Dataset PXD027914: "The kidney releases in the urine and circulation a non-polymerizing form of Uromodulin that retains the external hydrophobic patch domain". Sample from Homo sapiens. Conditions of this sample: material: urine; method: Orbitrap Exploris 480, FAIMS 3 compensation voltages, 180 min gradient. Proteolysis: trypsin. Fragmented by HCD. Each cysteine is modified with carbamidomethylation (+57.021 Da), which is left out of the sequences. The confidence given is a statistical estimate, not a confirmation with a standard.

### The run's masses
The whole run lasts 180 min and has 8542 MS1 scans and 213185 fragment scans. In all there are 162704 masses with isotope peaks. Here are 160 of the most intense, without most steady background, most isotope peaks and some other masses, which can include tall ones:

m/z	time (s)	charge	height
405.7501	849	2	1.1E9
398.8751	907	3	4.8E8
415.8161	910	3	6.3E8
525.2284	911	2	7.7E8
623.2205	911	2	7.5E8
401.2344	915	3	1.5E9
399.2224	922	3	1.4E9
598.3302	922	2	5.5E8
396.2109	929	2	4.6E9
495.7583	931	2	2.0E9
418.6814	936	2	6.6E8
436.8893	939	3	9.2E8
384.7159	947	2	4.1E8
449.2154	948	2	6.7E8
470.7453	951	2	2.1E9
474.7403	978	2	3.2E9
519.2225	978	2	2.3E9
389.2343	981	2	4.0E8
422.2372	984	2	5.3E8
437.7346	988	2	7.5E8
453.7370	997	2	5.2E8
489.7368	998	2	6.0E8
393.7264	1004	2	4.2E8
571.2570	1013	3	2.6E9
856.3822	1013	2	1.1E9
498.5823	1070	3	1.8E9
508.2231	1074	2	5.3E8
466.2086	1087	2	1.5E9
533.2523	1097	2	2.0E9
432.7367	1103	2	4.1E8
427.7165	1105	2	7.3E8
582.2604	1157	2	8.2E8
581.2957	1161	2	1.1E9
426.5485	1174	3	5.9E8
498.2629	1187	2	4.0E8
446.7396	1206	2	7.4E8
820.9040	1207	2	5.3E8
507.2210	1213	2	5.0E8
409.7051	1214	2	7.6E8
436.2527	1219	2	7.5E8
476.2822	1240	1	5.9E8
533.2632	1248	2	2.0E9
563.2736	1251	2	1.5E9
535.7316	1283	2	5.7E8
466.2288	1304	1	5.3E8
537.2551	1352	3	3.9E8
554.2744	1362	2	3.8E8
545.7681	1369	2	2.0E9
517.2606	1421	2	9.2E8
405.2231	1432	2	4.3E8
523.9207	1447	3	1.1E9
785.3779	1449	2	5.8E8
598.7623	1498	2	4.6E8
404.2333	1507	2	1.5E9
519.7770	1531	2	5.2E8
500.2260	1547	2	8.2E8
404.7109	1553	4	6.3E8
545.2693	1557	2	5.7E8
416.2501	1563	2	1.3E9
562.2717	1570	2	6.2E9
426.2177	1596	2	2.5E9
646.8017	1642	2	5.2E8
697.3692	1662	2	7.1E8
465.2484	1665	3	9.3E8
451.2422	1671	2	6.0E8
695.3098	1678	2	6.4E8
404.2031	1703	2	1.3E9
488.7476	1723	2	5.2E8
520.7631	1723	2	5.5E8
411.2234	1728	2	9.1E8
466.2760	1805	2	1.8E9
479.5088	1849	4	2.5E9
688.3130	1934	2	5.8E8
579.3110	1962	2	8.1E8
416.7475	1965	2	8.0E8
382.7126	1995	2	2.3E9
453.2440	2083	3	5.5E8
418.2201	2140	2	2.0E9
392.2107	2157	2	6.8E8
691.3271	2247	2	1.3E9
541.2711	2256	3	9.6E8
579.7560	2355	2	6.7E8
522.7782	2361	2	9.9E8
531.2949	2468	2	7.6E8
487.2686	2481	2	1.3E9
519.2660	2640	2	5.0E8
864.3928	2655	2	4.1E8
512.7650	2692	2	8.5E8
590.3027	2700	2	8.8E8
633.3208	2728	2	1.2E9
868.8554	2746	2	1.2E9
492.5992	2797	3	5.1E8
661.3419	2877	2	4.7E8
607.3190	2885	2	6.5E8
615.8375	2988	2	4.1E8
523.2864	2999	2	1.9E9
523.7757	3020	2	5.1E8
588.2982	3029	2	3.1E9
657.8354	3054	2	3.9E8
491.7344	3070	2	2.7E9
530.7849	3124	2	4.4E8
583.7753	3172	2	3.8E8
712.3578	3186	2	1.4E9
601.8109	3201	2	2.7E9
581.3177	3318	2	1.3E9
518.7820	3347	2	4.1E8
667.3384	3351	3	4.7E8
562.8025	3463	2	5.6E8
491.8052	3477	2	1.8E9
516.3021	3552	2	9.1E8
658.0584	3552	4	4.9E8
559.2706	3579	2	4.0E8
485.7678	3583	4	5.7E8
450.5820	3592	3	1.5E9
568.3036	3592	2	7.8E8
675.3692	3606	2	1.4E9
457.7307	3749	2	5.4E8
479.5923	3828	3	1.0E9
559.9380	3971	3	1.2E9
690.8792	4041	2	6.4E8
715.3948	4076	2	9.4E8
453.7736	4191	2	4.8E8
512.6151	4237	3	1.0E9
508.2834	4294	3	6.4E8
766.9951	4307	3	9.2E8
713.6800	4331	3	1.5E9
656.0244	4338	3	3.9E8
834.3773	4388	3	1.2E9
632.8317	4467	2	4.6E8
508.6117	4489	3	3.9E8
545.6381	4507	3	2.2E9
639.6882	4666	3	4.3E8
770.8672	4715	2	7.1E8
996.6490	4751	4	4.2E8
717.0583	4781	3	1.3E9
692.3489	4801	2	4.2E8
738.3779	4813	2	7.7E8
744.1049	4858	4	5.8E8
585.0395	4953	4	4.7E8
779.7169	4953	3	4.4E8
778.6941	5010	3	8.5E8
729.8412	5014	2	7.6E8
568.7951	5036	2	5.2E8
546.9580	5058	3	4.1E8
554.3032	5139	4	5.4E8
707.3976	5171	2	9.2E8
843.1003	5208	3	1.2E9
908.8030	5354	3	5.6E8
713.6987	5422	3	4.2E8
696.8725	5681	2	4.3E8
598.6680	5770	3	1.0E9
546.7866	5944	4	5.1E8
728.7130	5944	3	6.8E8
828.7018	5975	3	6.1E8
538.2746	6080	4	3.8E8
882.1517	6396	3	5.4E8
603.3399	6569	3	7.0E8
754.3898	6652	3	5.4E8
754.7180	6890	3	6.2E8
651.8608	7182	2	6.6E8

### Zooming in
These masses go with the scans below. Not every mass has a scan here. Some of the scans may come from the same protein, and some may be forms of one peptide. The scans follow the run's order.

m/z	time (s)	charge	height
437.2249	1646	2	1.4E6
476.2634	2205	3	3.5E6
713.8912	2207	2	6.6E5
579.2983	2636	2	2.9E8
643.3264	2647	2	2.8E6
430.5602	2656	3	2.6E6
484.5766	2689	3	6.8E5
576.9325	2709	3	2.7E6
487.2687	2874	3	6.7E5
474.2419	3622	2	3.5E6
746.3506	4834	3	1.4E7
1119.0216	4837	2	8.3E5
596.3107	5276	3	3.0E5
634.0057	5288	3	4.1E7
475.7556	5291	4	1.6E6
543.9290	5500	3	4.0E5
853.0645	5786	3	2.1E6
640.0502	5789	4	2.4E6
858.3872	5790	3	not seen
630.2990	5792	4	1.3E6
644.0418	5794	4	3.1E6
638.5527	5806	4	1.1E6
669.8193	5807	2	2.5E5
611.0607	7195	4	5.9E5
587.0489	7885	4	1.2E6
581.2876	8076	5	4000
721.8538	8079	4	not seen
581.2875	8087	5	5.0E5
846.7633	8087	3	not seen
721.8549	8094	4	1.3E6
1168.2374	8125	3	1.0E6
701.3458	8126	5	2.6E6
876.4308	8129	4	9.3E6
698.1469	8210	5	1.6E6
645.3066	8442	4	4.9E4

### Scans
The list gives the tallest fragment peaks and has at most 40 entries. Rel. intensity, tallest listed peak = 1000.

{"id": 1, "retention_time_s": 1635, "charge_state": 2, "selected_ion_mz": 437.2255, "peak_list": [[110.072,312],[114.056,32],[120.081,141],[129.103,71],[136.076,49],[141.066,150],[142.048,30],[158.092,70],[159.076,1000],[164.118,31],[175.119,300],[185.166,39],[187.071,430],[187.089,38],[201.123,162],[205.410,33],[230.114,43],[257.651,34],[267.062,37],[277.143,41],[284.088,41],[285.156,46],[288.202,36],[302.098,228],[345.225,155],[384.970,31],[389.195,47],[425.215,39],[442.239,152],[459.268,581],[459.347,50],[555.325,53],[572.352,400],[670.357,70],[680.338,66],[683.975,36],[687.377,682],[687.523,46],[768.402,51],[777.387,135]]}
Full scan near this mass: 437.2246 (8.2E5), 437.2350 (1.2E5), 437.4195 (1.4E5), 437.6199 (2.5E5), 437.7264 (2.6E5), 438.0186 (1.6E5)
Best candidate: DADINGLR
Est. probability: 0.99
Alternative assignments: none close
Annotated peaks: 159.076: a2, 687.377: y6, 459.268: y4, 187.071: b2, 572.352: y5, 175.119: y1, 302.098: b3, 345.225: y3, 442.239: y4-NH3, 670.357: y6-NH3, 158.092: y1-NH3, 555.325: y5-NH3, 285.156: ING internal, 284.088: b3-H2O, 288.202: y2

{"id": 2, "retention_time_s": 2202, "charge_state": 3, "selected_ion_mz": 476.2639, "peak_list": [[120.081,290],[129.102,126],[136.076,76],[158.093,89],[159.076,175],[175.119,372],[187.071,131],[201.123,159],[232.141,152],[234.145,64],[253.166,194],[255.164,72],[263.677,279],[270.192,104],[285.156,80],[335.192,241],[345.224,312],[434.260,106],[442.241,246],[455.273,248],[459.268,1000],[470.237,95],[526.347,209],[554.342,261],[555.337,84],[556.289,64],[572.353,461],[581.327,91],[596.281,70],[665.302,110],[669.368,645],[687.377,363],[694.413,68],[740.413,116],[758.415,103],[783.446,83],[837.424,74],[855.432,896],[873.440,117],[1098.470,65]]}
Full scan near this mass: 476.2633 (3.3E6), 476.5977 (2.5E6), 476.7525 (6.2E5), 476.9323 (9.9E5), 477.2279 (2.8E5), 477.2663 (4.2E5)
Relative to scan 1, the neutral mass is about 553.33 Da heavier. The peaks in common include scan 1's y1, y3, y4, y5 and y6. Moved by the same mass: that scan's b2 to 740.413 (b7 here), b3 to 855.432 (b8 here).
Best candidate: LRQGVDADINGLR
Est. probability: 0.99
Alternative assignments: none close
Annotated peaks: 459.268: y4, 855.432: b8, 669.368: b6, 572.353: y5, 175.119: y1, 687.377: y6, 345.224: y3, 554.342: b5, 455.273: b4, 442.241: y4-NH3, 335.192: b6++, 526.347: a5, 253.166: b2-NH3, 159.076: DA-CO internal, 187.071: DA internal, 873.440: y8, 740.413: b7, 270.192: b2, 758.415: y7, 158.093: y1-NH3, 285.156: QGV internal, 837.424: b8-H2O

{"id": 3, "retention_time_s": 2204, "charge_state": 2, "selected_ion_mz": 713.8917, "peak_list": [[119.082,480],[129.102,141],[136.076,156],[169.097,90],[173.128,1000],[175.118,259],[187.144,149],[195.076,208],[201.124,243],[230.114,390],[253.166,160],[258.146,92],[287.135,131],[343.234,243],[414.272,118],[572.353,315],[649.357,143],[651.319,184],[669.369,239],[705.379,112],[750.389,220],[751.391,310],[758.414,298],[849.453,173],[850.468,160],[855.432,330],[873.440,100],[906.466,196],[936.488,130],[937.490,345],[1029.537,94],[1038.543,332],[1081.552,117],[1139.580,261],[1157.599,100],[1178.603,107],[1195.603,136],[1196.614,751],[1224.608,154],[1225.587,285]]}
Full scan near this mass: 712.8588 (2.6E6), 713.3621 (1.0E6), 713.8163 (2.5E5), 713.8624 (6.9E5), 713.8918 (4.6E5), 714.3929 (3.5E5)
The same neutral mass as scan 2, in a different charge state and at about the same time. Recurring here: that scan's b6, b8, y1, y5, y7 and y8.
Best candidate: LRQGVDADINGLR
Est. probability: 0.99
Alternative assignments: none close
Annotated peaks: 855.432: b8, 572.353: y5, 758.414: y7, 1139.580: b11, 175.118: y1, 669.369: b6, 253.166: b2-NH3, 705.379: prec-NH3++, 1157.599: y11, 873.440: y8, 1029.537: y10

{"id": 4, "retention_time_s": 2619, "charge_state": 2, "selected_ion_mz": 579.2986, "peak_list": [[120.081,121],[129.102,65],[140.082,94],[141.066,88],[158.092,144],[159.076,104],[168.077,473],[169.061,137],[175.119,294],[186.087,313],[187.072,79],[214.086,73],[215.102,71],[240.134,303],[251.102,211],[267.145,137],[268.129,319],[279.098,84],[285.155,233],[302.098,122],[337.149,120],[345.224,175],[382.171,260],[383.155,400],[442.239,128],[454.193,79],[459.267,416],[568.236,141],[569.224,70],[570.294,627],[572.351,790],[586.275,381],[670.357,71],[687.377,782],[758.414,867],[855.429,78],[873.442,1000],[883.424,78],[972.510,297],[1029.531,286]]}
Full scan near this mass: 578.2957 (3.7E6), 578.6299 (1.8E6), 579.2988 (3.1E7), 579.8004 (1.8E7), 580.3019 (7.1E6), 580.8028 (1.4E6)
Relative to scan 3, the neutral mass is about 269.19 Da lighter. The peaks in common include that scan's y1, y5, y7, y8 and y10.
Best candidate: QGVDADINGLR
Est. probability: 0.99
Alternative assignments: none close
Annotated peaks: 873.442: y8, 758.414: y7, 572.351: y5, 687.377: y6, 570.294: prec-H2O++, 168.077: b2-H2O, 459.267: y4, 383.155: b4-NH3, 268.129: b3-NH3, 186.087: b2, 972.510: y9, 175.119: y1, 1029.531: y10, 382.171: b4-H2O, 285.155: b3, 345.224: y3, 158.092: a2, 568.236: b6-H2O, 169.061: b2-NH3, 267.145: b3-H2O, 442.239: y4-NH3, 302.098: DAD internal, 159.076: DA-CO internal, 454.193: b5-NH3, 187.072: DA internal, 855.429: y8-H2O, 670.357: y6-NH3, 215.102: VD internal, 569.224: b6-NH3

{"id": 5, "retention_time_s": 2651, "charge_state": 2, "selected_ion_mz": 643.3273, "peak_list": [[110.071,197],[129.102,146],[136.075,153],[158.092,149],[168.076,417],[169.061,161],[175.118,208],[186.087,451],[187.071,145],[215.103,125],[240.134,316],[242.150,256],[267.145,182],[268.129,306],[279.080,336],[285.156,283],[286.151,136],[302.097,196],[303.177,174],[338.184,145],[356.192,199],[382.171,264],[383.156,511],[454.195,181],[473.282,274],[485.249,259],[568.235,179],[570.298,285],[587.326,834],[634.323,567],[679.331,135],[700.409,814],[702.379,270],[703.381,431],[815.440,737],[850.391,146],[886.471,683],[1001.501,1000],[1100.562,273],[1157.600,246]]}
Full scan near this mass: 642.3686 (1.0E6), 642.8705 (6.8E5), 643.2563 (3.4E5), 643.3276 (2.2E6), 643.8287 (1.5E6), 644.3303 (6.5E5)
Relative to scan 4, this peptide measures about 128.06 Da heavier. Shared peaks include that scan's b2 and b3. Shifted by that mass: that scan's y1 to 303.177 (y2 here), y3 to 473.282 (y4 here), y4 to 587.326 (y5 here), y5 to 700.409 (y6 here), y6 to 815.440 (y7 here).
Best candidate: QGVDADINGLRQ
Est. probability: 0.99
Alternative assignments: none close
Annotated peaks: 1001.501: y9, 587.326: y5, 700.409: y6, 815.440: y7, 886.471: y8, 634.323: prec-H2O++, 383.156: b4-NH3, 186.087: b2, 168.076: b2-H2O, 268.129: b3-NH3, 570.298: b11++, 285.156: b3, 473.282: y4, 1100.562: y10, 382.171: b4-H2O, 1157.600: y11, 302.097: DAD internal, 267.145: b3-H2O, 454.195: b5-NH3, 568.235: b6-H2O, 303.177: y2, 169.061: b2-NH3, 158.092: a2, 187.071: DA internal, 286.151: y2-NH3, 215.103: VD internal

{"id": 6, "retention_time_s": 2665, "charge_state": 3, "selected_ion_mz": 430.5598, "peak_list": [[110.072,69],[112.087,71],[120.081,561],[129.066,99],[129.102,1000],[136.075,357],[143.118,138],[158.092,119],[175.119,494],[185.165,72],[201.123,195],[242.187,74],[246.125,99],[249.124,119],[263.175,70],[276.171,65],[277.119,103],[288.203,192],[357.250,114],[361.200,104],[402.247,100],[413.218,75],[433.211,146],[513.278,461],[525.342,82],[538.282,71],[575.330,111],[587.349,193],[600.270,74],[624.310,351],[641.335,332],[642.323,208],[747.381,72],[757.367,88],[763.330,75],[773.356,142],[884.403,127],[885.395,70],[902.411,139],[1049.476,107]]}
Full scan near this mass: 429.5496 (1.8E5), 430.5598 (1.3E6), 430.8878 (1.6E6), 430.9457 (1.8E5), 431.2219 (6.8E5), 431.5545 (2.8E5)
Best candidate: IKFEME(-18.01)QNLR
Est. probability: 0.55
Alternative assignments: IKFE(-18.01)MEQNLR, probability 0.30
Annotated peaks, taking the likeliest candidate: 120.081: Imm-F, 175.119: y1, 513.278: y4-NH3, 624.310: y5-NH3, 641.335: y5, 288.203: y2, 884.403: y7-NH3, 158.092: y1-NH3, 402.247: y3, 242.187: b2, 112.087: Imm-R-NH3

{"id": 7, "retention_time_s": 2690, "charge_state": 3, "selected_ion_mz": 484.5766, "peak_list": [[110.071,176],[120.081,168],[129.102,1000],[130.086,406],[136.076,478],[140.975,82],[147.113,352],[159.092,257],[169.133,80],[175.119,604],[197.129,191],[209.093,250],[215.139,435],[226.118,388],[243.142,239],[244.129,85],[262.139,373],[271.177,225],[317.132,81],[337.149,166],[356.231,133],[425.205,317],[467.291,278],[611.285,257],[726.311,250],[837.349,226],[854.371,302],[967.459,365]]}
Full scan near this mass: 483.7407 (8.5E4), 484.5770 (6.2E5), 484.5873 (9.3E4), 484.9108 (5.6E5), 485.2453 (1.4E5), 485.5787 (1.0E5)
Best candidate: LENKIQDWYDK
Est. probability: 0.99
Alternative assignments: none close
Annotated peaks: 129.102: y1-H2O, 136.076: Imm-Y, 215.139: a2, 130.086: y1-NH3, 262.139: y2, 967.459: y7, 147.113: y1, 425.205: y3, 854.371: y6, 611.285: y4, 159.092: Imm-W, 726.311: y5, 243.142: b4++, 837.349: y6-NH3, 356.231: NKI internal, 244.129: y2-H2O

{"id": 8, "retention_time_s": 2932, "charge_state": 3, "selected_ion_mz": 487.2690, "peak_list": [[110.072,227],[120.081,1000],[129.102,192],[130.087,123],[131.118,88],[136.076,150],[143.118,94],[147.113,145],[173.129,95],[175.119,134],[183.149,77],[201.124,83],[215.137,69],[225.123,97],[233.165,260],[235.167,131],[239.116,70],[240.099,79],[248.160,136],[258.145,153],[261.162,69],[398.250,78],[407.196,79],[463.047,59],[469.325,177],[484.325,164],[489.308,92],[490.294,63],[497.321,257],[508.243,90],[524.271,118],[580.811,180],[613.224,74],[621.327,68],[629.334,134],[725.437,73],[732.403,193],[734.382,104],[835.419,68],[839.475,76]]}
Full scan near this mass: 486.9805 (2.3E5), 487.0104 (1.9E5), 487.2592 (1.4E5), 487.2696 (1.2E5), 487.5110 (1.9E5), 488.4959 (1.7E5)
Best candidate: LRQVLDNLTMEK
Est. probability: 0.99
Alternative assignments: none close
Annotated peaks: 497.321: b4, 129.102: y1-H2O, 469.325: a4, 258.145: y2-H2O, 147.113: y1, 130.087: y1-NH3, 508.243: y4, 407.196: y3, 398.250: b3, 839.475: b7, 725.437: b6, 621.327: y5

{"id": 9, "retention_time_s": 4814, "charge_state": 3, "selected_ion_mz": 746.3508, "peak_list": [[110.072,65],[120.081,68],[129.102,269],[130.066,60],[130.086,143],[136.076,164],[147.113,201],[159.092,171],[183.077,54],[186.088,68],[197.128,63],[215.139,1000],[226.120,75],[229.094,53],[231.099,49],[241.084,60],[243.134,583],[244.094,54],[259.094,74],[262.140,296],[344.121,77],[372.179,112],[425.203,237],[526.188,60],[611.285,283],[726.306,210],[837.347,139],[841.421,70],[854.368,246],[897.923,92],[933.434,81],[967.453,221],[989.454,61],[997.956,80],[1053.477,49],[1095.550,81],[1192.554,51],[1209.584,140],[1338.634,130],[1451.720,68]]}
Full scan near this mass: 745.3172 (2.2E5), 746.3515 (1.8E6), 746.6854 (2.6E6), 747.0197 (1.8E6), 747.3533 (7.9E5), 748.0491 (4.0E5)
Against scan 7, this peptide measures about 785.32 Da heavier. Shared peaks include that scan's y1, y2, y3, y4, y5, y6 and y7.
Best candidate: LEEANNDLENKIQDWYDK
Est. probability: 0.99
Alternative assignments: none close
Annotated peaks: 215.139: a2, 243.134: b2, 262.140: y2, 611.285: y4, 129.102: y1-H2O, 854.368: y6, 425.203: y3, 967.453: y7, 726.306: y5, 147.113: y1, 159.092: Imm-W, 136.076: Imm-Y, 130.086: y1-NH3, 1209.584: y9, 837.347: y6-NH3, 1338.634: y10, 372.179: b3, 897.923: y14++, 933.434: y15++, 1095.550: y8, 997.956: y16++, 344.121: NND internal, 259.094: EE internal, 186.088: AN internal, 1451.720: y11, 989.454: y16-NH3++, 241.084: EE-H2O internal, 244.094: EN internal, 229.094: NN internal, 1192.554: y9-NH3, 231.099: EE-CO internal, 1053.477: y17-H2O++

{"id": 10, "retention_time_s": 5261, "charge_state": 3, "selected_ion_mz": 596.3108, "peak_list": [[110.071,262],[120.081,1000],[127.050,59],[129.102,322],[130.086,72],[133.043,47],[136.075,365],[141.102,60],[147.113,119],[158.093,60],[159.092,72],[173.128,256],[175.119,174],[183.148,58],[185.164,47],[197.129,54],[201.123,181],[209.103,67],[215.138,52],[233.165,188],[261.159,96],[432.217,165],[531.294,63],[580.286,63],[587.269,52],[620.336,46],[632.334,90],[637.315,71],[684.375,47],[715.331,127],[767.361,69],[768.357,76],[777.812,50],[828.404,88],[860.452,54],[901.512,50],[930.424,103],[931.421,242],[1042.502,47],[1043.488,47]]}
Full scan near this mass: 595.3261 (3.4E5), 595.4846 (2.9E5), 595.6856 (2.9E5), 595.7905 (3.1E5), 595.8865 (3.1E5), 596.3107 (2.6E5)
Best candidate: DDLKDQIVDLTVGNNK
Est. probability: 0.99
Alternative assignments: none close
Annotated peaks: 129.102: y1-H2O, 432.217: y4, 715.331: b6, 147.113: y1, 261.159: y2, 632.334: y6, 828.404: b7, 130.086: y1-NH3, 531.294: y5, 860.452: y8, 587.269: b5, 1042.502: b9

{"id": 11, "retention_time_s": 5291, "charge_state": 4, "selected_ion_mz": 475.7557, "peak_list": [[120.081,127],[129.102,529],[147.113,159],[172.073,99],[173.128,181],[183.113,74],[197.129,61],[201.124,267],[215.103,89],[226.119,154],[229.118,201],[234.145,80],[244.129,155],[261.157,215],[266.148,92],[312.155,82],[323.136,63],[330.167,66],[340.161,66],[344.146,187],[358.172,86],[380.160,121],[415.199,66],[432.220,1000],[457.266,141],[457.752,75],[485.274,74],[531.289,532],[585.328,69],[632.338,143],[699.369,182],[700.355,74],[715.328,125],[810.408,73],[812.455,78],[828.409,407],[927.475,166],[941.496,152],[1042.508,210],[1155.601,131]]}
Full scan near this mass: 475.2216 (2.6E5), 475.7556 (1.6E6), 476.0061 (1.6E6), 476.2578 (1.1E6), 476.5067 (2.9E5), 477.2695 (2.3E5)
Compared with scan 10, this peptide measures about 113.08 Da heavier. The peaks in common include that scan's y1, y2, y4, y5 and y6. Moved by the same mass: scan 10's b5 to 700.355 (b6 here), b6 to 828.409 (b7 here), b7 to 941.496 (b8 here), b9 to 1155.601 (b10 here).
Best candidate: IDDLKDQIVDLTVGNNK
Est. probability: 0.99
Alternative assignments: none close
Annotated peaks: 432.220: y4, 531.289: y5, 129.102: y1-H2O, 828.409: b7, 201.124: a2, 261.157: y2, 229.118: b2, 344.146: b3, 147.113: y1, 244.129: y2-NH3, 941.496: b8, 632.338: y6, 1155.601: b10, 172.073: GN internal, 266.148: y5++, 215.103: VD internal, 358.172: y3-NH3, 312.155: DLT-H2O internal, 485.274: LKDQ internal, 700.355: b6, 810.408: b7-H2O, 585.328: b5, 415.199: y4-NH3, 330.167: DLT internal

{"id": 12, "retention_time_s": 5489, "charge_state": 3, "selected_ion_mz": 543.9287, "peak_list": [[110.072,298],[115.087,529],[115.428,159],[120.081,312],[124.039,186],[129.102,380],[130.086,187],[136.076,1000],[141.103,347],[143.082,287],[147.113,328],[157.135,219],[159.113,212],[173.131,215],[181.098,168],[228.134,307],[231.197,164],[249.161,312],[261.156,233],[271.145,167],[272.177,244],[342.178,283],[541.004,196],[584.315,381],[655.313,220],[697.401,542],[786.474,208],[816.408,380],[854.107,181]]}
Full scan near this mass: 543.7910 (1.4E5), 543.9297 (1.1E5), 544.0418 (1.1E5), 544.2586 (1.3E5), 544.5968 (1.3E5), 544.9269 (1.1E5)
Best candidate: (+43.01)-VQALEEANNDLENK
Est. probability: 0.35
Alternative assignments: none close
Annotated peaks: 115.087: a1, 129.102: y1-H2O, 147.113: y1, 143.082: b1, 342.178: b3, 261.156: y2, 130.086: y1-NH3, 271.145: b2

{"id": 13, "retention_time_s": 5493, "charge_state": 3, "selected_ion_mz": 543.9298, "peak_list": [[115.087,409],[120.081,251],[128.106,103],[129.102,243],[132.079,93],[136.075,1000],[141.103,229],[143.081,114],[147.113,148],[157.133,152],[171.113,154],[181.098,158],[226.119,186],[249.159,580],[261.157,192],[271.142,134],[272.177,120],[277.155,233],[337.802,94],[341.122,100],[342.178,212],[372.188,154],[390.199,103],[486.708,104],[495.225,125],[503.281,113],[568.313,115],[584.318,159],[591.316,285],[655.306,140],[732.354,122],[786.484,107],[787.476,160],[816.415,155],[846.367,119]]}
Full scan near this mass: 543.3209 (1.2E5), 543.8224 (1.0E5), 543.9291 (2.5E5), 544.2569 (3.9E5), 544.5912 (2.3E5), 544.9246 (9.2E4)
Best candidate: (+43.01)-VQALEEANNDLENK
Est. probability: 0.90
Alternative assignments: none close
Annotated peaks: 115.087: a1, 129.102: y1-H2O, 342.178: b3, 261.157: y2, 372.188: y3-H2O, 147.113: y1, 271.142: b2, 732.354: y6, 143.081: b1, 503.281: y4, 390.199: y3

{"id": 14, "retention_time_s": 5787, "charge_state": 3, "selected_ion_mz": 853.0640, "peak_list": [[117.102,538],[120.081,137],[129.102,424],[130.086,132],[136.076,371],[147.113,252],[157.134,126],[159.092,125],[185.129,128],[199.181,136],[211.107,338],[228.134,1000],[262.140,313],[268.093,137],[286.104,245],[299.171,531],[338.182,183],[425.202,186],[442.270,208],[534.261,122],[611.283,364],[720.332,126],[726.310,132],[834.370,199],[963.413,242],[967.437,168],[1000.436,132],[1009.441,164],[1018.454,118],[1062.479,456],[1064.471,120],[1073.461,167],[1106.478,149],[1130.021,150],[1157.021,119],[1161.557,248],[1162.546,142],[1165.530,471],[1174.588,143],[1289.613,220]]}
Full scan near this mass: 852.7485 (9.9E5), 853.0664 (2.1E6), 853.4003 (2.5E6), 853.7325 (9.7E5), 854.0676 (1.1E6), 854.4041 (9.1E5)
Best candidate: VQALEEANNDLENKIQDWYDK with a sodium ion in place of a proton (+21.982 Da); the site is not settled
Est. probability: 0.40
Alternative assignments: none close
Annotated peaks: 228.134: b2, 299.171: b3, 1165.530: y19++, 129.102: y1-H2O, 136.076: Imm-Y, 611.283: y4, 211.107: b2-NH3, 262.140: y2, 147.113: y1, 425.202: y3, 1073.461: y17++, 1130.021: y18++, 130.086: y1-NH3, 1000.436: y16-NH3++, 726.310: y5, 185.129: AL internal, 157.134: AL-CO internal, 159.092: Imm-W, 1064.471: y17-H2O++, 1157.021: y19-NH3++

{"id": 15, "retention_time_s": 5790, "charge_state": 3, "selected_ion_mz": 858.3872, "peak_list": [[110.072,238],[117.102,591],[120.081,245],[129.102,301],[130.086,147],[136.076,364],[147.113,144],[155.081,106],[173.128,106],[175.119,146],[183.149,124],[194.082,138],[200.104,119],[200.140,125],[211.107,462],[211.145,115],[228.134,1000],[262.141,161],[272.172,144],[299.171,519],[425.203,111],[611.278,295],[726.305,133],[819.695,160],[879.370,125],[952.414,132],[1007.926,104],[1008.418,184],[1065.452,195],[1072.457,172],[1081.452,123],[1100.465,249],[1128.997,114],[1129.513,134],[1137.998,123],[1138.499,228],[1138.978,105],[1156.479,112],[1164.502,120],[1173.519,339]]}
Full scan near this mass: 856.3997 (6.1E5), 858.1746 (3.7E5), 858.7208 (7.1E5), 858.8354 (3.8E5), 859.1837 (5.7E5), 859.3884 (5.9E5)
Best candidate: VQALEEANNDLENKIQDWYDK, carrying a calcium ion in place of two protons (+37.947 Da) at an undetermined site
Est. probability: 0.40
Alternative assignments: none close
Annotated peaks: 228.134: b2, 299.171: b3, 211.107: b2-NH3, 136.076: Imm-Y, 1173.519: y19++, 129.102: y1-H2O, 611.278: y4, 1138.499: y18++ isotope, 1008.418: y16-NH3++, 1072.457: y17-H2O++, 262.141: y2, 130.086: y1-NH3, 147.113: y1, 726.305: y5, 952.414: y15++, 200.140: a2, 1137.998: y18++, 1081.452: y17++, 1164.502: y19-H2O++, 200.104: QA internal, 1128.997: y18-H2O++, 425.203: y3, 1007.926: y16-H2O++

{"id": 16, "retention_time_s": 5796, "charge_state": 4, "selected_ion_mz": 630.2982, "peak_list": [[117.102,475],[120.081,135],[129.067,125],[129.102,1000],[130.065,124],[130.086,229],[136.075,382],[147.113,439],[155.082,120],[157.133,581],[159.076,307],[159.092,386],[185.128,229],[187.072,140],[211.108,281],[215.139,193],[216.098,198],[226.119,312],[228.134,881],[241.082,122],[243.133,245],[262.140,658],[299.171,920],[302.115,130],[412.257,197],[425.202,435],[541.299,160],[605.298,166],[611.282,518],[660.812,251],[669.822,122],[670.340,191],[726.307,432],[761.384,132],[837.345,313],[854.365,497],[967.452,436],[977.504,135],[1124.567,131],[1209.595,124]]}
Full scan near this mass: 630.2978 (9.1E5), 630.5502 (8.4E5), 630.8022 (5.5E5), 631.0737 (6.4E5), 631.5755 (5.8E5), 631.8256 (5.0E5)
Best candidate: VQALEEAN(-17.03)NDLENKIQDWYDK
Est. probability: 0.35
Alternative assignments: VQALEEANN(-17.03)DLENKIQDWYDK, probability 0.35
Annotated peaks, taking the likeliest candidate: 129.102: y1-H2O, 299.171: b3, 228.134: b2, 262.140: y2, 157.133: AL-CO internal, 611.282: y4, 854.365: y6, 147.113: y1, 967.452: y7, 425.202: y3, 726.307: y5, 159.092: Imm-W, 136.075: Imm-Y, 837.345: y6-NH3, 211.108: b2-NH3, 660.812: y10-H2O++, 243.133: LE internal, 130.086: y1-NH3, 185.128: AL internal, 412.257: b4, 215.139: LE-CO internal, 670.340: b6, 605.298: y9++, 541.299: b5, 302.115: DW internal, 1209.595: y9, 669.822: y10++

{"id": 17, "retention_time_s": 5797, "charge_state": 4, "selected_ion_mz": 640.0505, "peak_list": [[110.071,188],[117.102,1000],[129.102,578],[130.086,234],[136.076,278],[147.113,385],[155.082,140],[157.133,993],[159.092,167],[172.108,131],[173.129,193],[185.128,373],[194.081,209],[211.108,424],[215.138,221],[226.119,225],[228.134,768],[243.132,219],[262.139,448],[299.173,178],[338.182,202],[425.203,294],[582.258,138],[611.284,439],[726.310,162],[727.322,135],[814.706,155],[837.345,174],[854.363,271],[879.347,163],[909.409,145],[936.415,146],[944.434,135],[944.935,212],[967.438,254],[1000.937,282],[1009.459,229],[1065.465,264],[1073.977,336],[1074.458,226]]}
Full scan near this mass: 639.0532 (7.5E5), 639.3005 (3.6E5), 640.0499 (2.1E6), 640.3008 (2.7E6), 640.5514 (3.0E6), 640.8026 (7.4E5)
Relative to scan 9, this peptide measures about 320.14 Da heavier. The peaks in common include scan 9's y1, y2, y3, y4, y5, y6 and y7.
Best candidate: VQALEEANNDLENKIQDWYDK and a sodium ion in place of a proton (+21.982 Da), position not fixed by the fragments
Est. probability: 0.90
Alternative assignments: none close
Annotated peaks: 228.134: b2, 129.102: y1-H2O, 262.139: y2, 611.284: y4, 211.108: b2-NH3, 147.113: y1, 425.203: y3, 136.076: Imm-Y, 854.363: y6, 967.438: y7, 130.086: y1-NH3, 944.935: y15++ isotope, 299.173: b3, 837.345: y6-NH3, 159.092: Imm-W, 726.310: y5, 944.434: y15++

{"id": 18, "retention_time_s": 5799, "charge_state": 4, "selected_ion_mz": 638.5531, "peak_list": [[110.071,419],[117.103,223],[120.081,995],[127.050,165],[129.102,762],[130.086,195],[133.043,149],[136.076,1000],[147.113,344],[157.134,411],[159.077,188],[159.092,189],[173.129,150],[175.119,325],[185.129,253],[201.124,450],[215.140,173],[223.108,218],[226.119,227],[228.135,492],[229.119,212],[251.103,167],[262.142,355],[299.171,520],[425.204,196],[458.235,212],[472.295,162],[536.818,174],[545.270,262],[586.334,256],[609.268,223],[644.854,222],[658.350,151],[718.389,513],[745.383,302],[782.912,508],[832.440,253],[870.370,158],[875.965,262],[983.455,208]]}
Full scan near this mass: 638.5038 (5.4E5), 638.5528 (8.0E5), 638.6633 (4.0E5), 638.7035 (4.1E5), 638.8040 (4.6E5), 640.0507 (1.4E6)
Best candidate: VQALEEANNDLENKIQDW(+15.99)YDK
Est. probability: 0.40
Alternative assignments: none close
Annotated peaks: 136.076: Imm-Y, 129.102: y1-H2O, 299.171: b3, 228.135: b2, 262.142: y2, 147.113: y1, 609.268: y4-H2O, 983.455: y7, 425.204: y3, 130.086: y1-NH3, 159.092: Imm-W, 870.370: y6

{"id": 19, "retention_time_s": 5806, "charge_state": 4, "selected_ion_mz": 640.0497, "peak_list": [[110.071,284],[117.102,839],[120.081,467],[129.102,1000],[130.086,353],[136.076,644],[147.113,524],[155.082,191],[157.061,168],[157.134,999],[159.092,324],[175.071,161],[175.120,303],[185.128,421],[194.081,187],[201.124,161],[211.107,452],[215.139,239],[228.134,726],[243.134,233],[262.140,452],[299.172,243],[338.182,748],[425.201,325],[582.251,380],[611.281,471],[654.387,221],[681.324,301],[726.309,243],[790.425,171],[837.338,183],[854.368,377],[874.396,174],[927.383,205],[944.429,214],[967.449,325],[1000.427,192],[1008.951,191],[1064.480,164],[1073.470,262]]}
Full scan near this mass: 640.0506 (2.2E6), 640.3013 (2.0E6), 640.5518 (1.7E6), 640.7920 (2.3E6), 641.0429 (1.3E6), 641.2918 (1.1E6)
Same precursor as scan 17 and at about the same time. A modification may sit on another residue here, which would move the fragments between the two sites. Recurring here: scan 17's y1, y2, y3, y4, y5, y6, y7 and y15++.
Best candidate: VQALEEANNDLENKIQDWYDK, carrying a sodium ion in place of a proton (+21.982 Da) at an undetermined site
Est. probability: 0.90
Alternative assignments: none close
Annotated peaks: 129.102: y1-H2O, 157.134: AL-CO internal, 228.134: b2, 136.076: Imm-Y, 147.113: y1, 611.281: y4, 211.107: b2-NH3, 262.140: y2, 185.128: AL internal, 854.368: y6, 130.086: y1-NH3, 425.201: y3, 967.449: y7, 159.092: Imm-W, 1073.470: y17++, 726.309: y5, 299.172: b3, 215.139: LE-CO internal, 243.134: LE internal, 944.429: y15++, 1000.427: y16-NH3++, 1008.951: y16++, 837.338: y6-NH3

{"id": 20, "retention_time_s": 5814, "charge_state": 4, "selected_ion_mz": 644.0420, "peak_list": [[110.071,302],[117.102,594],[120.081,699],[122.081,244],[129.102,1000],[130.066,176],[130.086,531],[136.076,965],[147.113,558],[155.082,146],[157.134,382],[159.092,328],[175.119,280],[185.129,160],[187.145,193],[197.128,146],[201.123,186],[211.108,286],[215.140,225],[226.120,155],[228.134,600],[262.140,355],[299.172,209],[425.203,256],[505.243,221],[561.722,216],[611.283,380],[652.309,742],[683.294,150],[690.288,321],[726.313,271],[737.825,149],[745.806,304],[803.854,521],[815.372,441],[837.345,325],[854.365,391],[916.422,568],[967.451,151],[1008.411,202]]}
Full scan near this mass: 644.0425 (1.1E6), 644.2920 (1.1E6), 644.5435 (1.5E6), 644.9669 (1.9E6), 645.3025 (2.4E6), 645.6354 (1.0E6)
Best candidate: VQALEEANNDLENKIQDWYDK plus a potassium ion in place of a proton (+37.956 Da), site not determined
Est. probability: 0.40
Alternative assignments: none close
Annotated peaks: 129.102: y1-H2O, 136.076: Imm-Y, 228.134: b2, 147.113: y1, 130.086: y1-NH3, 803.854: b14++, 854.365: y6, 157.134: AL-CO internal, 611.283: y4, 262.140: y2, 159.092: Imm-W, 837.345: y6-NH3, 211.108: b2-NH3, 726.313: y5, 425.203: y3, 299.172: b3, 185.129: AL internal, 967.451: y7

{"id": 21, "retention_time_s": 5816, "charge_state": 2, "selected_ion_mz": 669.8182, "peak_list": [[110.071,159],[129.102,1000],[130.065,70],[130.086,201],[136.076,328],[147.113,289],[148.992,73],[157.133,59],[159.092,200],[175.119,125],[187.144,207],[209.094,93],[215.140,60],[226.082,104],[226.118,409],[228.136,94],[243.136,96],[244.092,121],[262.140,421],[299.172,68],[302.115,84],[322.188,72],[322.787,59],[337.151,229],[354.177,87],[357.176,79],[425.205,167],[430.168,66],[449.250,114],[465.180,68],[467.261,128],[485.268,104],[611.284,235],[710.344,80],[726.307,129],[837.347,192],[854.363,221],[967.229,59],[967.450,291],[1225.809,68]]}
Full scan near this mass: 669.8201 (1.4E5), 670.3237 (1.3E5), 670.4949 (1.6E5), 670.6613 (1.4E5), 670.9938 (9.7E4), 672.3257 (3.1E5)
Against scan 7, this peptide measures about 113.09 Da lighter. Shared peaks include that scan's y1, y2, y3, y4, y5, y6 and y7.
Best candidate: ENKIQDWYDK
Est. probability: 0.99
Alternative assignments: none close
Annotated peaks: 129.102: y1-H2O, 262.140: y2, 136.076: Imm-Y, 967.450: y7, 147.113: y1, 611.284: y4, 854.363: y6, 130.086: y1-NH3, 159.092: Imm-W, 837.347: y6-NH3, 425.205: y3, 726.307: y5, 467.261: b4-H2O, 244.092: b2, 485.268: b4, 226.082: b2-H2O, 354.177: b3-H2O, 302.115: DW internal, 710.344: b6-H2O, 357.176: IQD internal

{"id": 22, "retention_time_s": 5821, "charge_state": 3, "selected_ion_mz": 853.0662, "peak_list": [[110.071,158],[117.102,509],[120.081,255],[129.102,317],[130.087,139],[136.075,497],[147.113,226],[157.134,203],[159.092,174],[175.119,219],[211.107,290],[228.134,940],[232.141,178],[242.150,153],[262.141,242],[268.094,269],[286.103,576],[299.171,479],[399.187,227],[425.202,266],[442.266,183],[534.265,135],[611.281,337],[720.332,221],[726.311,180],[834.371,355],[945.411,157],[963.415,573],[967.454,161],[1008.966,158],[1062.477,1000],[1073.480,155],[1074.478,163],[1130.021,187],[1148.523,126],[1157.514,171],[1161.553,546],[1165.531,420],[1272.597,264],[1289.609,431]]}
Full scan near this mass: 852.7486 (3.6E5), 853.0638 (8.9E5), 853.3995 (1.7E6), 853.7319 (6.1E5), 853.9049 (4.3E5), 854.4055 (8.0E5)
Same neutral mass as scan 17, at another charge and at about the same time. Recurring here: that scan's b2, b3, y1, y2, y3, y4, y5 and y7.
Best candidate: VQALEEANNDLENKIQDWYDK and a sodium ion in place of a proton (+21.982 Da), position not fixed by the fragments
Est. probability: 0.90
Alternative assignments: none close
Annotated peaks: 228.134: b2, 136.075: Imm-Y, 299.171: b3, 1165.531: y19++, 611.281: y4, 129.102: y1-H2O, 211.107: b2-NH3, 425.202: y3, 262.141: y2, 147.113: y1, 1130.021: y18++, 726.311: y5, 159.092: Imm-W, 967.454: y7, 1008.966: y16++, 1073.480: y17++, 242.150: IQ internal, 130.087: y1-NH3, 1148.523: b19++

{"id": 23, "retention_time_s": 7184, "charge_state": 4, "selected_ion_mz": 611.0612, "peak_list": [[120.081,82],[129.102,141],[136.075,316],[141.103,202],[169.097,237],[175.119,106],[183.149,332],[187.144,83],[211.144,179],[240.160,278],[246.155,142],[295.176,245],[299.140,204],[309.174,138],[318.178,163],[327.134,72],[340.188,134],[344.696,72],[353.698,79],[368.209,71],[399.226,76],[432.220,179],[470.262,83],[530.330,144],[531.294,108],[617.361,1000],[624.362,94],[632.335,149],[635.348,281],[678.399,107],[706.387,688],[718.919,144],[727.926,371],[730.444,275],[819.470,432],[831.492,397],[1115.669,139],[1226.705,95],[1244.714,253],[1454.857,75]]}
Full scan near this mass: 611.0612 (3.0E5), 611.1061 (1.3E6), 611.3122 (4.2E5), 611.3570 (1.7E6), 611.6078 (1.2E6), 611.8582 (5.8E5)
Relative to scan 11, the neutral mass is about 541.22 Da heavier. The peaks in common include scan 11's y4, y5 and y6.
Best candidate: YYNTIDDLKDQIVDLTVGNNK
Est. probability: 0.60
Alternative assignments: none close
Annotated peaks: 136.075: Imm-Y, 299.140: a2, 432.220: y4, 632.335: y6, 129.102: y1-H2O, 531.294: y5, 327.134: b2

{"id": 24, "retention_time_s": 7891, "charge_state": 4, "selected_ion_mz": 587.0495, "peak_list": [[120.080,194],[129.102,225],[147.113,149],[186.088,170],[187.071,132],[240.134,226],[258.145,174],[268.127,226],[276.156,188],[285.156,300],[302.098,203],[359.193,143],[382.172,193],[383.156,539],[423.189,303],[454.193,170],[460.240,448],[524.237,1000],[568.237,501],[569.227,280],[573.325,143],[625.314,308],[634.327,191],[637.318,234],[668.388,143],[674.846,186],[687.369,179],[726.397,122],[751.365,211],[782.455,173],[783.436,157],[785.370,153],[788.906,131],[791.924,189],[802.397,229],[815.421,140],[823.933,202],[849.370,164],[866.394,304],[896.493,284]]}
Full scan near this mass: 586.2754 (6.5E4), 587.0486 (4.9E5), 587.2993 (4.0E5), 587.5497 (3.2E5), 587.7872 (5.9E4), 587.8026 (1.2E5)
Best candidate: QGVDADINGLRQVLDNLTM(+15.99)EK
Est. probability: 0.99
Alternative assignments: none close
Annotated peaks: 524.237: y4, 383.156: b4-NH3, 568.237: b6-H2O, 460.240: y4-CH4SO, 625.314: b12-H2O++, 866.394: y7, 423.189: y3, 285.156: b3, 637.318: y5, 802.397: y7-CH4SO, 268.127: b3-NH3, 129.102: y1-H2O, 751.365: y6, 302.098: DAD internal, 823.933: y14++, 382.172: b4-H2O, 634.327: b12++, 276.156: y2, 674.846: b13-H2O++, 687.369: y6-CH4SO, 258.145: y2-H2O, 186.088: b2, 454.193: b5-NH3, 849.370: y7-NH3, 147.113: y1, 359.193: y3-CH4SO, 573.325: y5-CH4SO, 815.421: y14-NH3++, 187.071: DA internal, 788.906: b15-H2O++

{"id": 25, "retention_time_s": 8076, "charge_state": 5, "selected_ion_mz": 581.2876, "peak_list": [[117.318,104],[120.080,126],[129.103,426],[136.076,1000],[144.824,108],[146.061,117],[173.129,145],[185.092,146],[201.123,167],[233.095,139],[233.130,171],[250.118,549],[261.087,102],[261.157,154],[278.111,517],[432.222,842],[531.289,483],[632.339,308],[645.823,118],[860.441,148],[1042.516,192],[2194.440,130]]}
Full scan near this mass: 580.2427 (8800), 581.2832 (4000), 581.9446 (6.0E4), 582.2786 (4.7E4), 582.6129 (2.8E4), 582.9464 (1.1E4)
Relative to scan 11, the neutral mass is about 1002.41 Da heavier. Shared peaks include scan 11's y2, y4, y5 and y6.
Best candidate: NYSPYYNTIDDLKDQIVDLTVGNNK
Est. probability: 0.90
Alternative assignments: none close
Annotated peaks: 136.076: Imm-Y, 432.222: y4, 250.118: a2, 278.111: b2, 531.289: y5, 129.103: y1-H2O, 632.339: y6, 201.123: TV internal, 261.157: y2, 860.441: y8, 185.092: SP internal, 173.129: TV-CO internal, 261.087: b2-NH3

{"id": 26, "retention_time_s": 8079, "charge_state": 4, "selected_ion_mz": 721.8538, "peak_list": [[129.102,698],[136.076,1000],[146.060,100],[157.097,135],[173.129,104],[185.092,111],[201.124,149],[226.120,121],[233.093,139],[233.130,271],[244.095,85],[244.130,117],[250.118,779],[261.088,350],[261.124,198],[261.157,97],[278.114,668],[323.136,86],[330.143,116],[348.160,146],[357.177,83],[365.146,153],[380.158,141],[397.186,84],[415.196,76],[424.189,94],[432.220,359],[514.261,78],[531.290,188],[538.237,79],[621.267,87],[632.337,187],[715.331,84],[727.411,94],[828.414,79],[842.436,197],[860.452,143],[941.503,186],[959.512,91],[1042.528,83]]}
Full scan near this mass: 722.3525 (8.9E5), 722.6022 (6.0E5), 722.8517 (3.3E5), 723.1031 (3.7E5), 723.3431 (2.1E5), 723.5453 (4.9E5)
Best candidate: none found

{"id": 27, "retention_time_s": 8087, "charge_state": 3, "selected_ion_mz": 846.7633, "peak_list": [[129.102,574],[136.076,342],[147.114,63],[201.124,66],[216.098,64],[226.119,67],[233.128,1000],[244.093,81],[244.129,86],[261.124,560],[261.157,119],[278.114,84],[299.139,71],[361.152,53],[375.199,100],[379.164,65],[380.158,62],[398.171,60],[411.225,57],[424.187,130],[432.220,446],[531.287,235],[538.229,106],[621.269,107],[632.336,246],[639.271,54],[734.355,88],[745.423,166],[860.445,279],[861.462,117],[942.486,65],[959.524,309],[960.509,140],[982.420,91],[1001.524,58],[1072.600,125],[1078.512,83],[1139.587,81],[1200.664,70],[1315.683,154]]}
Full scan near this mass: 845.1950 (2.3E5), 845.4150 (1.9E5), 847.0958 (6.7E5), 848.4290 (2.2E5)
Compared with scan 25, the neutral mass is about 364.13 Da lighter. Shared peaks include scan 25's y2, y4, y5, y6 and y8.
Best candidate: PYYNTIDDLKDQIVDLTVGNNK
Est. probability: 0.99
Alternative assignments: none close
Annotated peaks: 233.128: a2, 129.102: y1-H2O, 261.124: b2, 432.220: y4, 136.076: Imm-Y, 959.524: y9, 860.445: y8, 632.336: y6, 531.287: y5, 745.423: y7, 1315.683: y12, 424.187: b3, 1072.600: y10, 261.157: y2, 621.269: b5-H2O, 538.229: b4, 375.199: y3, 982.420: b8, 734.355: b6-H2O, 244.129: y2-NH3, 278.114: YN internal, 244.093: DQ internal, 1200.664: y11, 201.124: TV internal, 942.486: y9-NH3, 379.164: YNT internal, 216.098: NT internal, 147.114: y1, 639.271: b5, 361.152: YNT-H2O internal

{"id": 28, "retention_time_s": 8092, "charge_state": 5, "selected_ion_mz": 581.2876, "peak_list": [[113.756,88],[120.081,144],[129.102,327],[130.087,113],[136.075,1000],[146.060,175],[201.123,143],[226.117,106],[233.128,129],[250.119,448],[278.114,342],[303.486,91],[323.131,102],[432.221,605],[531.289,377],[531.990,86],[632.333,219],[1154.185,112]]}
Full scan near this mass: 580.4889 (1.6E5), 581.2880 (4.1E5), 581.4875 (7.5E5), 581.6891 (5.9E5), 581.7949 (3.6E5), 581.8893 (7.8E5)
The same precursor as scan 25 and at about the same time. Shared peaks include that scan's b2, y4, y5 and y6.
Best candidate: NYSPYYNTIDDLKDQIVDLTVGNNK
Est. probability: 0.60
Alternative assignments: none close
Annotated peaks: 136.075: Imm-Y, 432.221: y4, 250.119: a2, 531.289: y5, 278.114: b2, 129.102: y1-H2O, 632.333: y6, 201.123: TV internal, 130.087: y1-NH3

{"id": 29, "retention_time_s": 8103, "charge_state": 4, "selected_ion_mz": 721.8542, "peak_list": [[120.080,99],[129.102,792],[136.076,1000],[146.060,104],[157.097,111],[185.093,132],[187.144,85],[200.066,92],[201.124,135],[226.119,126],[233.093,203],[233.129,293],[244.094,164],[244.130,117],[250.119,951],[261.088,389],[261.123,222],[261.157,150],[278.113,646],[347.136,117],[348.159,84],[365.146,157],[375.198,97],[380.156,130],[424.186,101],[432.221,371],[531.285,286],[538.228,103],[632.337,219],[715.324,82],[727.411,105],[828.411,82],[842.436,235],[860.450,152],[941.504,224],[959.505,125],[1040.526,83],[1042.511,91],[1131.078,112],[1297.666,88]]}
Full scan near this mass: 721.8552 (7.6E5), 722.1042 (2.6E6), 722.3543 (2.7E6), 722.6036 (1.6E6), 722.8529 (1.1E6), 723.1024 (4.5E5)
Best candidate: unidentified

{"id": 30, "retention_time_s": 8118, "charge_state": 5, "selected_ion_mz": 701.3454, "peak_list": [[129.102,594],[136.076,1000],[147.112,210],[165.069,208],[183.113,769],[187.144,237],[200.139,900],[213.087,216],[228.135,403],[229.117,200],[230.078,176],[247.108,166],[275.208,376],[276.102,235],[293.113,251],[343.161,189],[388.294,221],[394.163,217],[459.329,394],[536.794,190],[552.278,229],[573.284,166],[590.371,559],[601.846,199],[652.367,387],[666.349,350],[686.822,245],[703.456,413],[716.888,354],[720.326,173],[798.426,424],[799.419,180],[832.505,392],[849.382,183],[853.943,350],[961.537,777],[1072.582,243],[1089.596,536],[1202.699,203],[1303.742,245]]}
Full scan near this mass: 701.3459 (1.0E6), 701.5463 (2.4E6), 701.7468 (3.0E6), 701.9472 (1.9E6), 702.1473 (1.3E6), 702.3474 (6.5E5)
Best candidate: QVLDNLTM(+15.99)EKSDLEM(+15.99)QYETLQEELMALKK
Est. probability: 0.99
Alternative assignments: none close
Annotated peaks: 136.076: Imm-Y, 200.139: a2, 961.537: y8, 129.102: y1-H2O, 590.371: y5, 1089.596: y9, 798.426: y13++, 703.456: y6, 228.135: b2, 459.329: y4, 832.505: y7, 652.367: y11++, 275.208: y2, 716.888: y12++, 853.943: y14-NH3++, 666.349: b6-NH3, 293.113: YE internal, 686.822: b12-H2O++, 1303.742: y11, 1072.582: y9-NH3, 276.102: M(+15.99)Q internal, 552.278: b5-H2O, 388.294: y3, 394.163: YET internal, 147.112: y1, 1202.699: y10, 229.117: LD internal, 601.846: y10++, 536.794: y9-NH3++, 343.161: LDN internal, 230.078: DN internal

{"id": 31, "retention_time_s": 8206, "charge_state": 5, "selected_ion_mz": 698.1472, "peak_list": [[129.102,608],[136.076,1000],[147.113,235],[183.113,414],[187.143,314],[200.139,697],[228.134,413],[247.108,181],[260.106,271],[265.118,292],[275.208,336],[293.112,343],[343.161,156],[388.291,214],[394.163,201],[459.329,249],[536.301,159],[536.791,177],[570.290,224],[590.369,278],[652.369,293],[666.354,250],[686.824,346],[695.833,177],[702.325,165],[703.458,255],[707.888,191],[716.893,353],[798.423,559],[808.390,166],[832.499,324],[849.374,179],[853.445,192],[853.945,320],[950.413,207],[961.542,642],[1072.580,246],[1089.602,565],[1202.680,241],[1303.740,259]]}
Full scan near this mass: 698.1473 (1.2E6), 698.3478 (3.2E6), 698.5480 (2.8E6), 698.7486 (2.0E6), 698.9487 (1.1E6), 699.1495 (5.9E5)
Compared with scan 30, the neutral mass is about 15.99 Da lighter. The peaks in common include that scan's y7, y8, y9, y10, y11, y11++, y12++ and y13++.
Best candidate: QVLDNLTM(+15.99)EKSDLEMQYETLQEELMALKK
Est. probability: 0.85
Alternative assignments: QVLDNLTMEKSDLEM(+15.99)QYETLQEELMALKK, probability 0.10
Annotated peaks, taking the likeliest candidate: 136.076: Imm-Y, 200.139: a2, 961.542: y8, 129.102: y1-H2O, 1089.602: y9, 798.423: y13++, 228.134: b2, 716.893: y12++, 686.824: b12-H2O++, 293.112: YE internal, 275.208: y2, 832.499: y7, 853.945: y14-NH3++, 652.369: y11++, 265.118: YE-CO internal, 590.369: y5, 260.106: MQ internal, 1303.740: y11, 703.458: y6, 666.354: b6-NH3, 459.329: y4, 1072.580: y9-NH3, 1202.680: y10, 147.113: y1, 570.290: b5, 388.291: y3, 394.163: YET internal, 853.445: y14-H2O++, 707.888: y12-H2O++, 536.791: y9-NH3++, 695.833: b12++, 808.390: b14-NH3++, 536.301: y9-H2O++, 343.161: LDN internal

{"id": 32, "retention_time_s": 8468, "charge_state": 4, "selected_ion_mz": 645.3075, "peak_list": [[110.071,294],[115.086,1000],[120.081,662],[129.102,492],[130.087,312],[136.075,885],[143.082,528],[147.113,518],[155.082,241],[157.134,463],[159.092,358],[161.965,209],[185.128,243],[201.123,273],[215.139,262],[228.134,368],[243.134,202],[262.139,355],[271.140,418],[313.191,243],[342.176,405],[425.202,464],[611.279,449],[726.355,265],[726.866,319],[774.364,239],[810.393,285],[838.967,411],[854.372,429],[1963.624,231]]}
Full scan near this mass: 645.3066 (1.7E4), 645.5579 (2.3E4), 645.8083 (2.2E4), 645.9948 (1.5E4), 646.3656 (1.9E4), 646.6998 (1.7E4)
Best candidate: (+43.01)-VQALEEANNDLENKIQDWYDK
Est. probability: 0.40
Alternative assignments: none close
Annotated peaks: 115.086: a1, 136.075: Imm-Y, 143.082: b1, 147.113: y1, 129.102: y1-H2O, 425.202: y3, 157.134: AL-CO internal, 611.279: y4, 854.372: y6, 271.140: b2, 342.176: b3, 159.092: Imm-W, 262.139: y2, 130.087: y1-NH3, 726.355: y11++, 215.139: LE-CO internal, 185.128: AL internal, 243.134: LE internal

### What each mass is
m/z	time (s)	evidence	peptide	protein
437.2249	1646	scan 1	DADINGLR	KRT9 (or a close relative), a contaminant
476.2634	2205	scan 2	LRQGVDADINGLR	KRT9 (or a close relative), a contaminant
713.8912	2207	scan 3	LRQGVDADINGLR	KRT9 (or a close relative), a contaminant
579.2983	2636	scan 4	QGVDADINGLR	KRT9 (or a close relative), a contaminant
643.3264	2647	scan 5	QGVDADINGLRQ	KRT9 (or a close relative), a contaminant
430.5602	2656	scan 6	IKFEME(-18.01)QNLR (site uncertain)	KRT9 (or a close relative), a contaminant
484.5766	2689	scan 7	LENKIQDWYDK	KRT9 (or a close relative), a contaminant
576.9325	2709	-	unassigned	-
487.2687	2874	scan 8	LRQVLDNLTMEK	KRT9 (or a close relative), a contaminant
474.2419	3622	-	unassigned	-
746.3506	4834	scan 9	LEEANNDLENKIQDWYDK	KRT9 (or a close relative), a contaminant
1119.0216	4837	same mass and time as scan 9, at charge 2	LEEANNDLENKIQDWYDK	KRT9 (or a close relative), a contaminant
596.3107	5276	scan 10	DDLKDQIVDLTVGNNK	KRT9 (or a close relative), a contaminant
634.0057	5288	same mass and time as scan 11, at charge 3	IDDLKDQIVDLTVGNNK	KRT9 (or a close relative), a contaminant
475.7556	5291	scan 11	IDDLKDQIVDLTVGNNK	KRT9 (or a close relative), a contaminant
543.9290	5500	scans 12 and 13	(+43.01)-VQALEEANNDLENK	KRT9 (or a close relative), a contaminant
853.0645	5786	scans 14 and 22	VQALEEANNDLENKIQDWYDK + a sodium ion in place of a proton (+21.982 Da) (site open)	KRT9 (or a close relative), a contaminant
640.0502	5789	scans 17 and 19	VQALEEANNDLENKIQDWYDK with a sodium ion in place of a proton (+21.982 Da); the site is not settled	KRT9 (or a close relative), a contaminant
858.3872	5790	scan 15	VQALEEANNDLENKIQDWYDK plus a calcium ion in place of two protons (+37.947 Da), site not determined (only a guess)	KRT9 (or a close relative), a contaminant, if the peptide is right
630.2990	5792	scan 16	VQALEEAN(-17.03)NDLENKIQDWYDK (only a guess)	KRT9 (or a close relative), a contaminant, if the peptide is right
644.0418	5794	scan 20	VQALEEANNDLENKIQDWYDK, carrying a potassium ion in place of a proton (+37.956 Da) at an undetermined site (only a guess)	KRT9 (or a close relative), a contaminant, if the peptide is right
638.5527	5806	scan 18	VQALEEANNDLENKIQDW(+15.99)YDK (only a guess)	KRT9 (or a close relative), a contaminant, if the peptide is right
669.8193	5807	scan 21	ENKIQDWYDK	KRT9 (or a close relative), a contaminant
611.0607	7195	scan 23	YYNTIDDLKDQIVDLTVGNNK (uncertain)	KRT9 (or a close relative), a contaminant, if the peptide is right
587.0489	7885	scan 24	QGVDADINGLRQVLDNLTM(+15.99)EK	KRT9 (or a close relative), a contaminant
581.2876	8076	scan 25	NYSPYYNTIDDLKDQIVDLTVGNNK	KRT9 (or a close relative), a contaminant
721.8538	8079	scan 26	unassigned	-
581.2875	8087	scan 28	NYSPYYNTIDDLKDQIVDLTVGNNK (uncertain)	KRT9 (or a close relative), a contaminant, if the peptide is right
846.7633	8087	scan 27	PYYNTIDDLKDQIVDLTVGNNK	KRT9 (or a close relative), a contaminant
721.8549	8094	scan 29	unassigned	-
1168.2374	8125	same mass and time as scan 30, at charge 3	QVLDNLTM(+15.99)EKSDLEM(+15.99)QYETLQEELMALKK	KRT9 (or a close relative), a contaminant
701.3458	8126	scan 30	QVLDNLTM(+15.99)EKSDLEM(+15.99)QYETLQEELMALKK	KRT9 (or a close relative), a contaminant
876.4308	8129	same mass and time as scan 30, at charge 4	QVLDNLTM(+15.99)EKSDLEM(+15.99)QYETLQEELMALKK	KRT9 (or a close relative), a contaminant
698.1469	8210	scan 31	QVLDNLTM(+15.99)EKSDLEMQYETLQEELMALKK (site uncertain)	KRT9 (or a close relative), a contaminant
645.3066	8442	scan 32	(+43.01)-VQALEEANNDLENKIQDWYDK (only a guess)	KRT9 (or a close relative), a contaminant, if the peptide is right

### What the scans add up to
- Scans 1, 2, 3, 4, 5, 6, 7, 8, 9, 10, 11, 13, 17, 19, 21, 22, 24, 25, 27, 30 and 31: 17 peptides of Keratin, type I cytoskeletal 9 (KRT9, P35527), a common contaminant. These scans cover residues 171-191, 200-224 and 241-290 of its 623 residues. Scans 12, 14, 15, 16, 18, 20, 23, 28 and 32 may belong here too.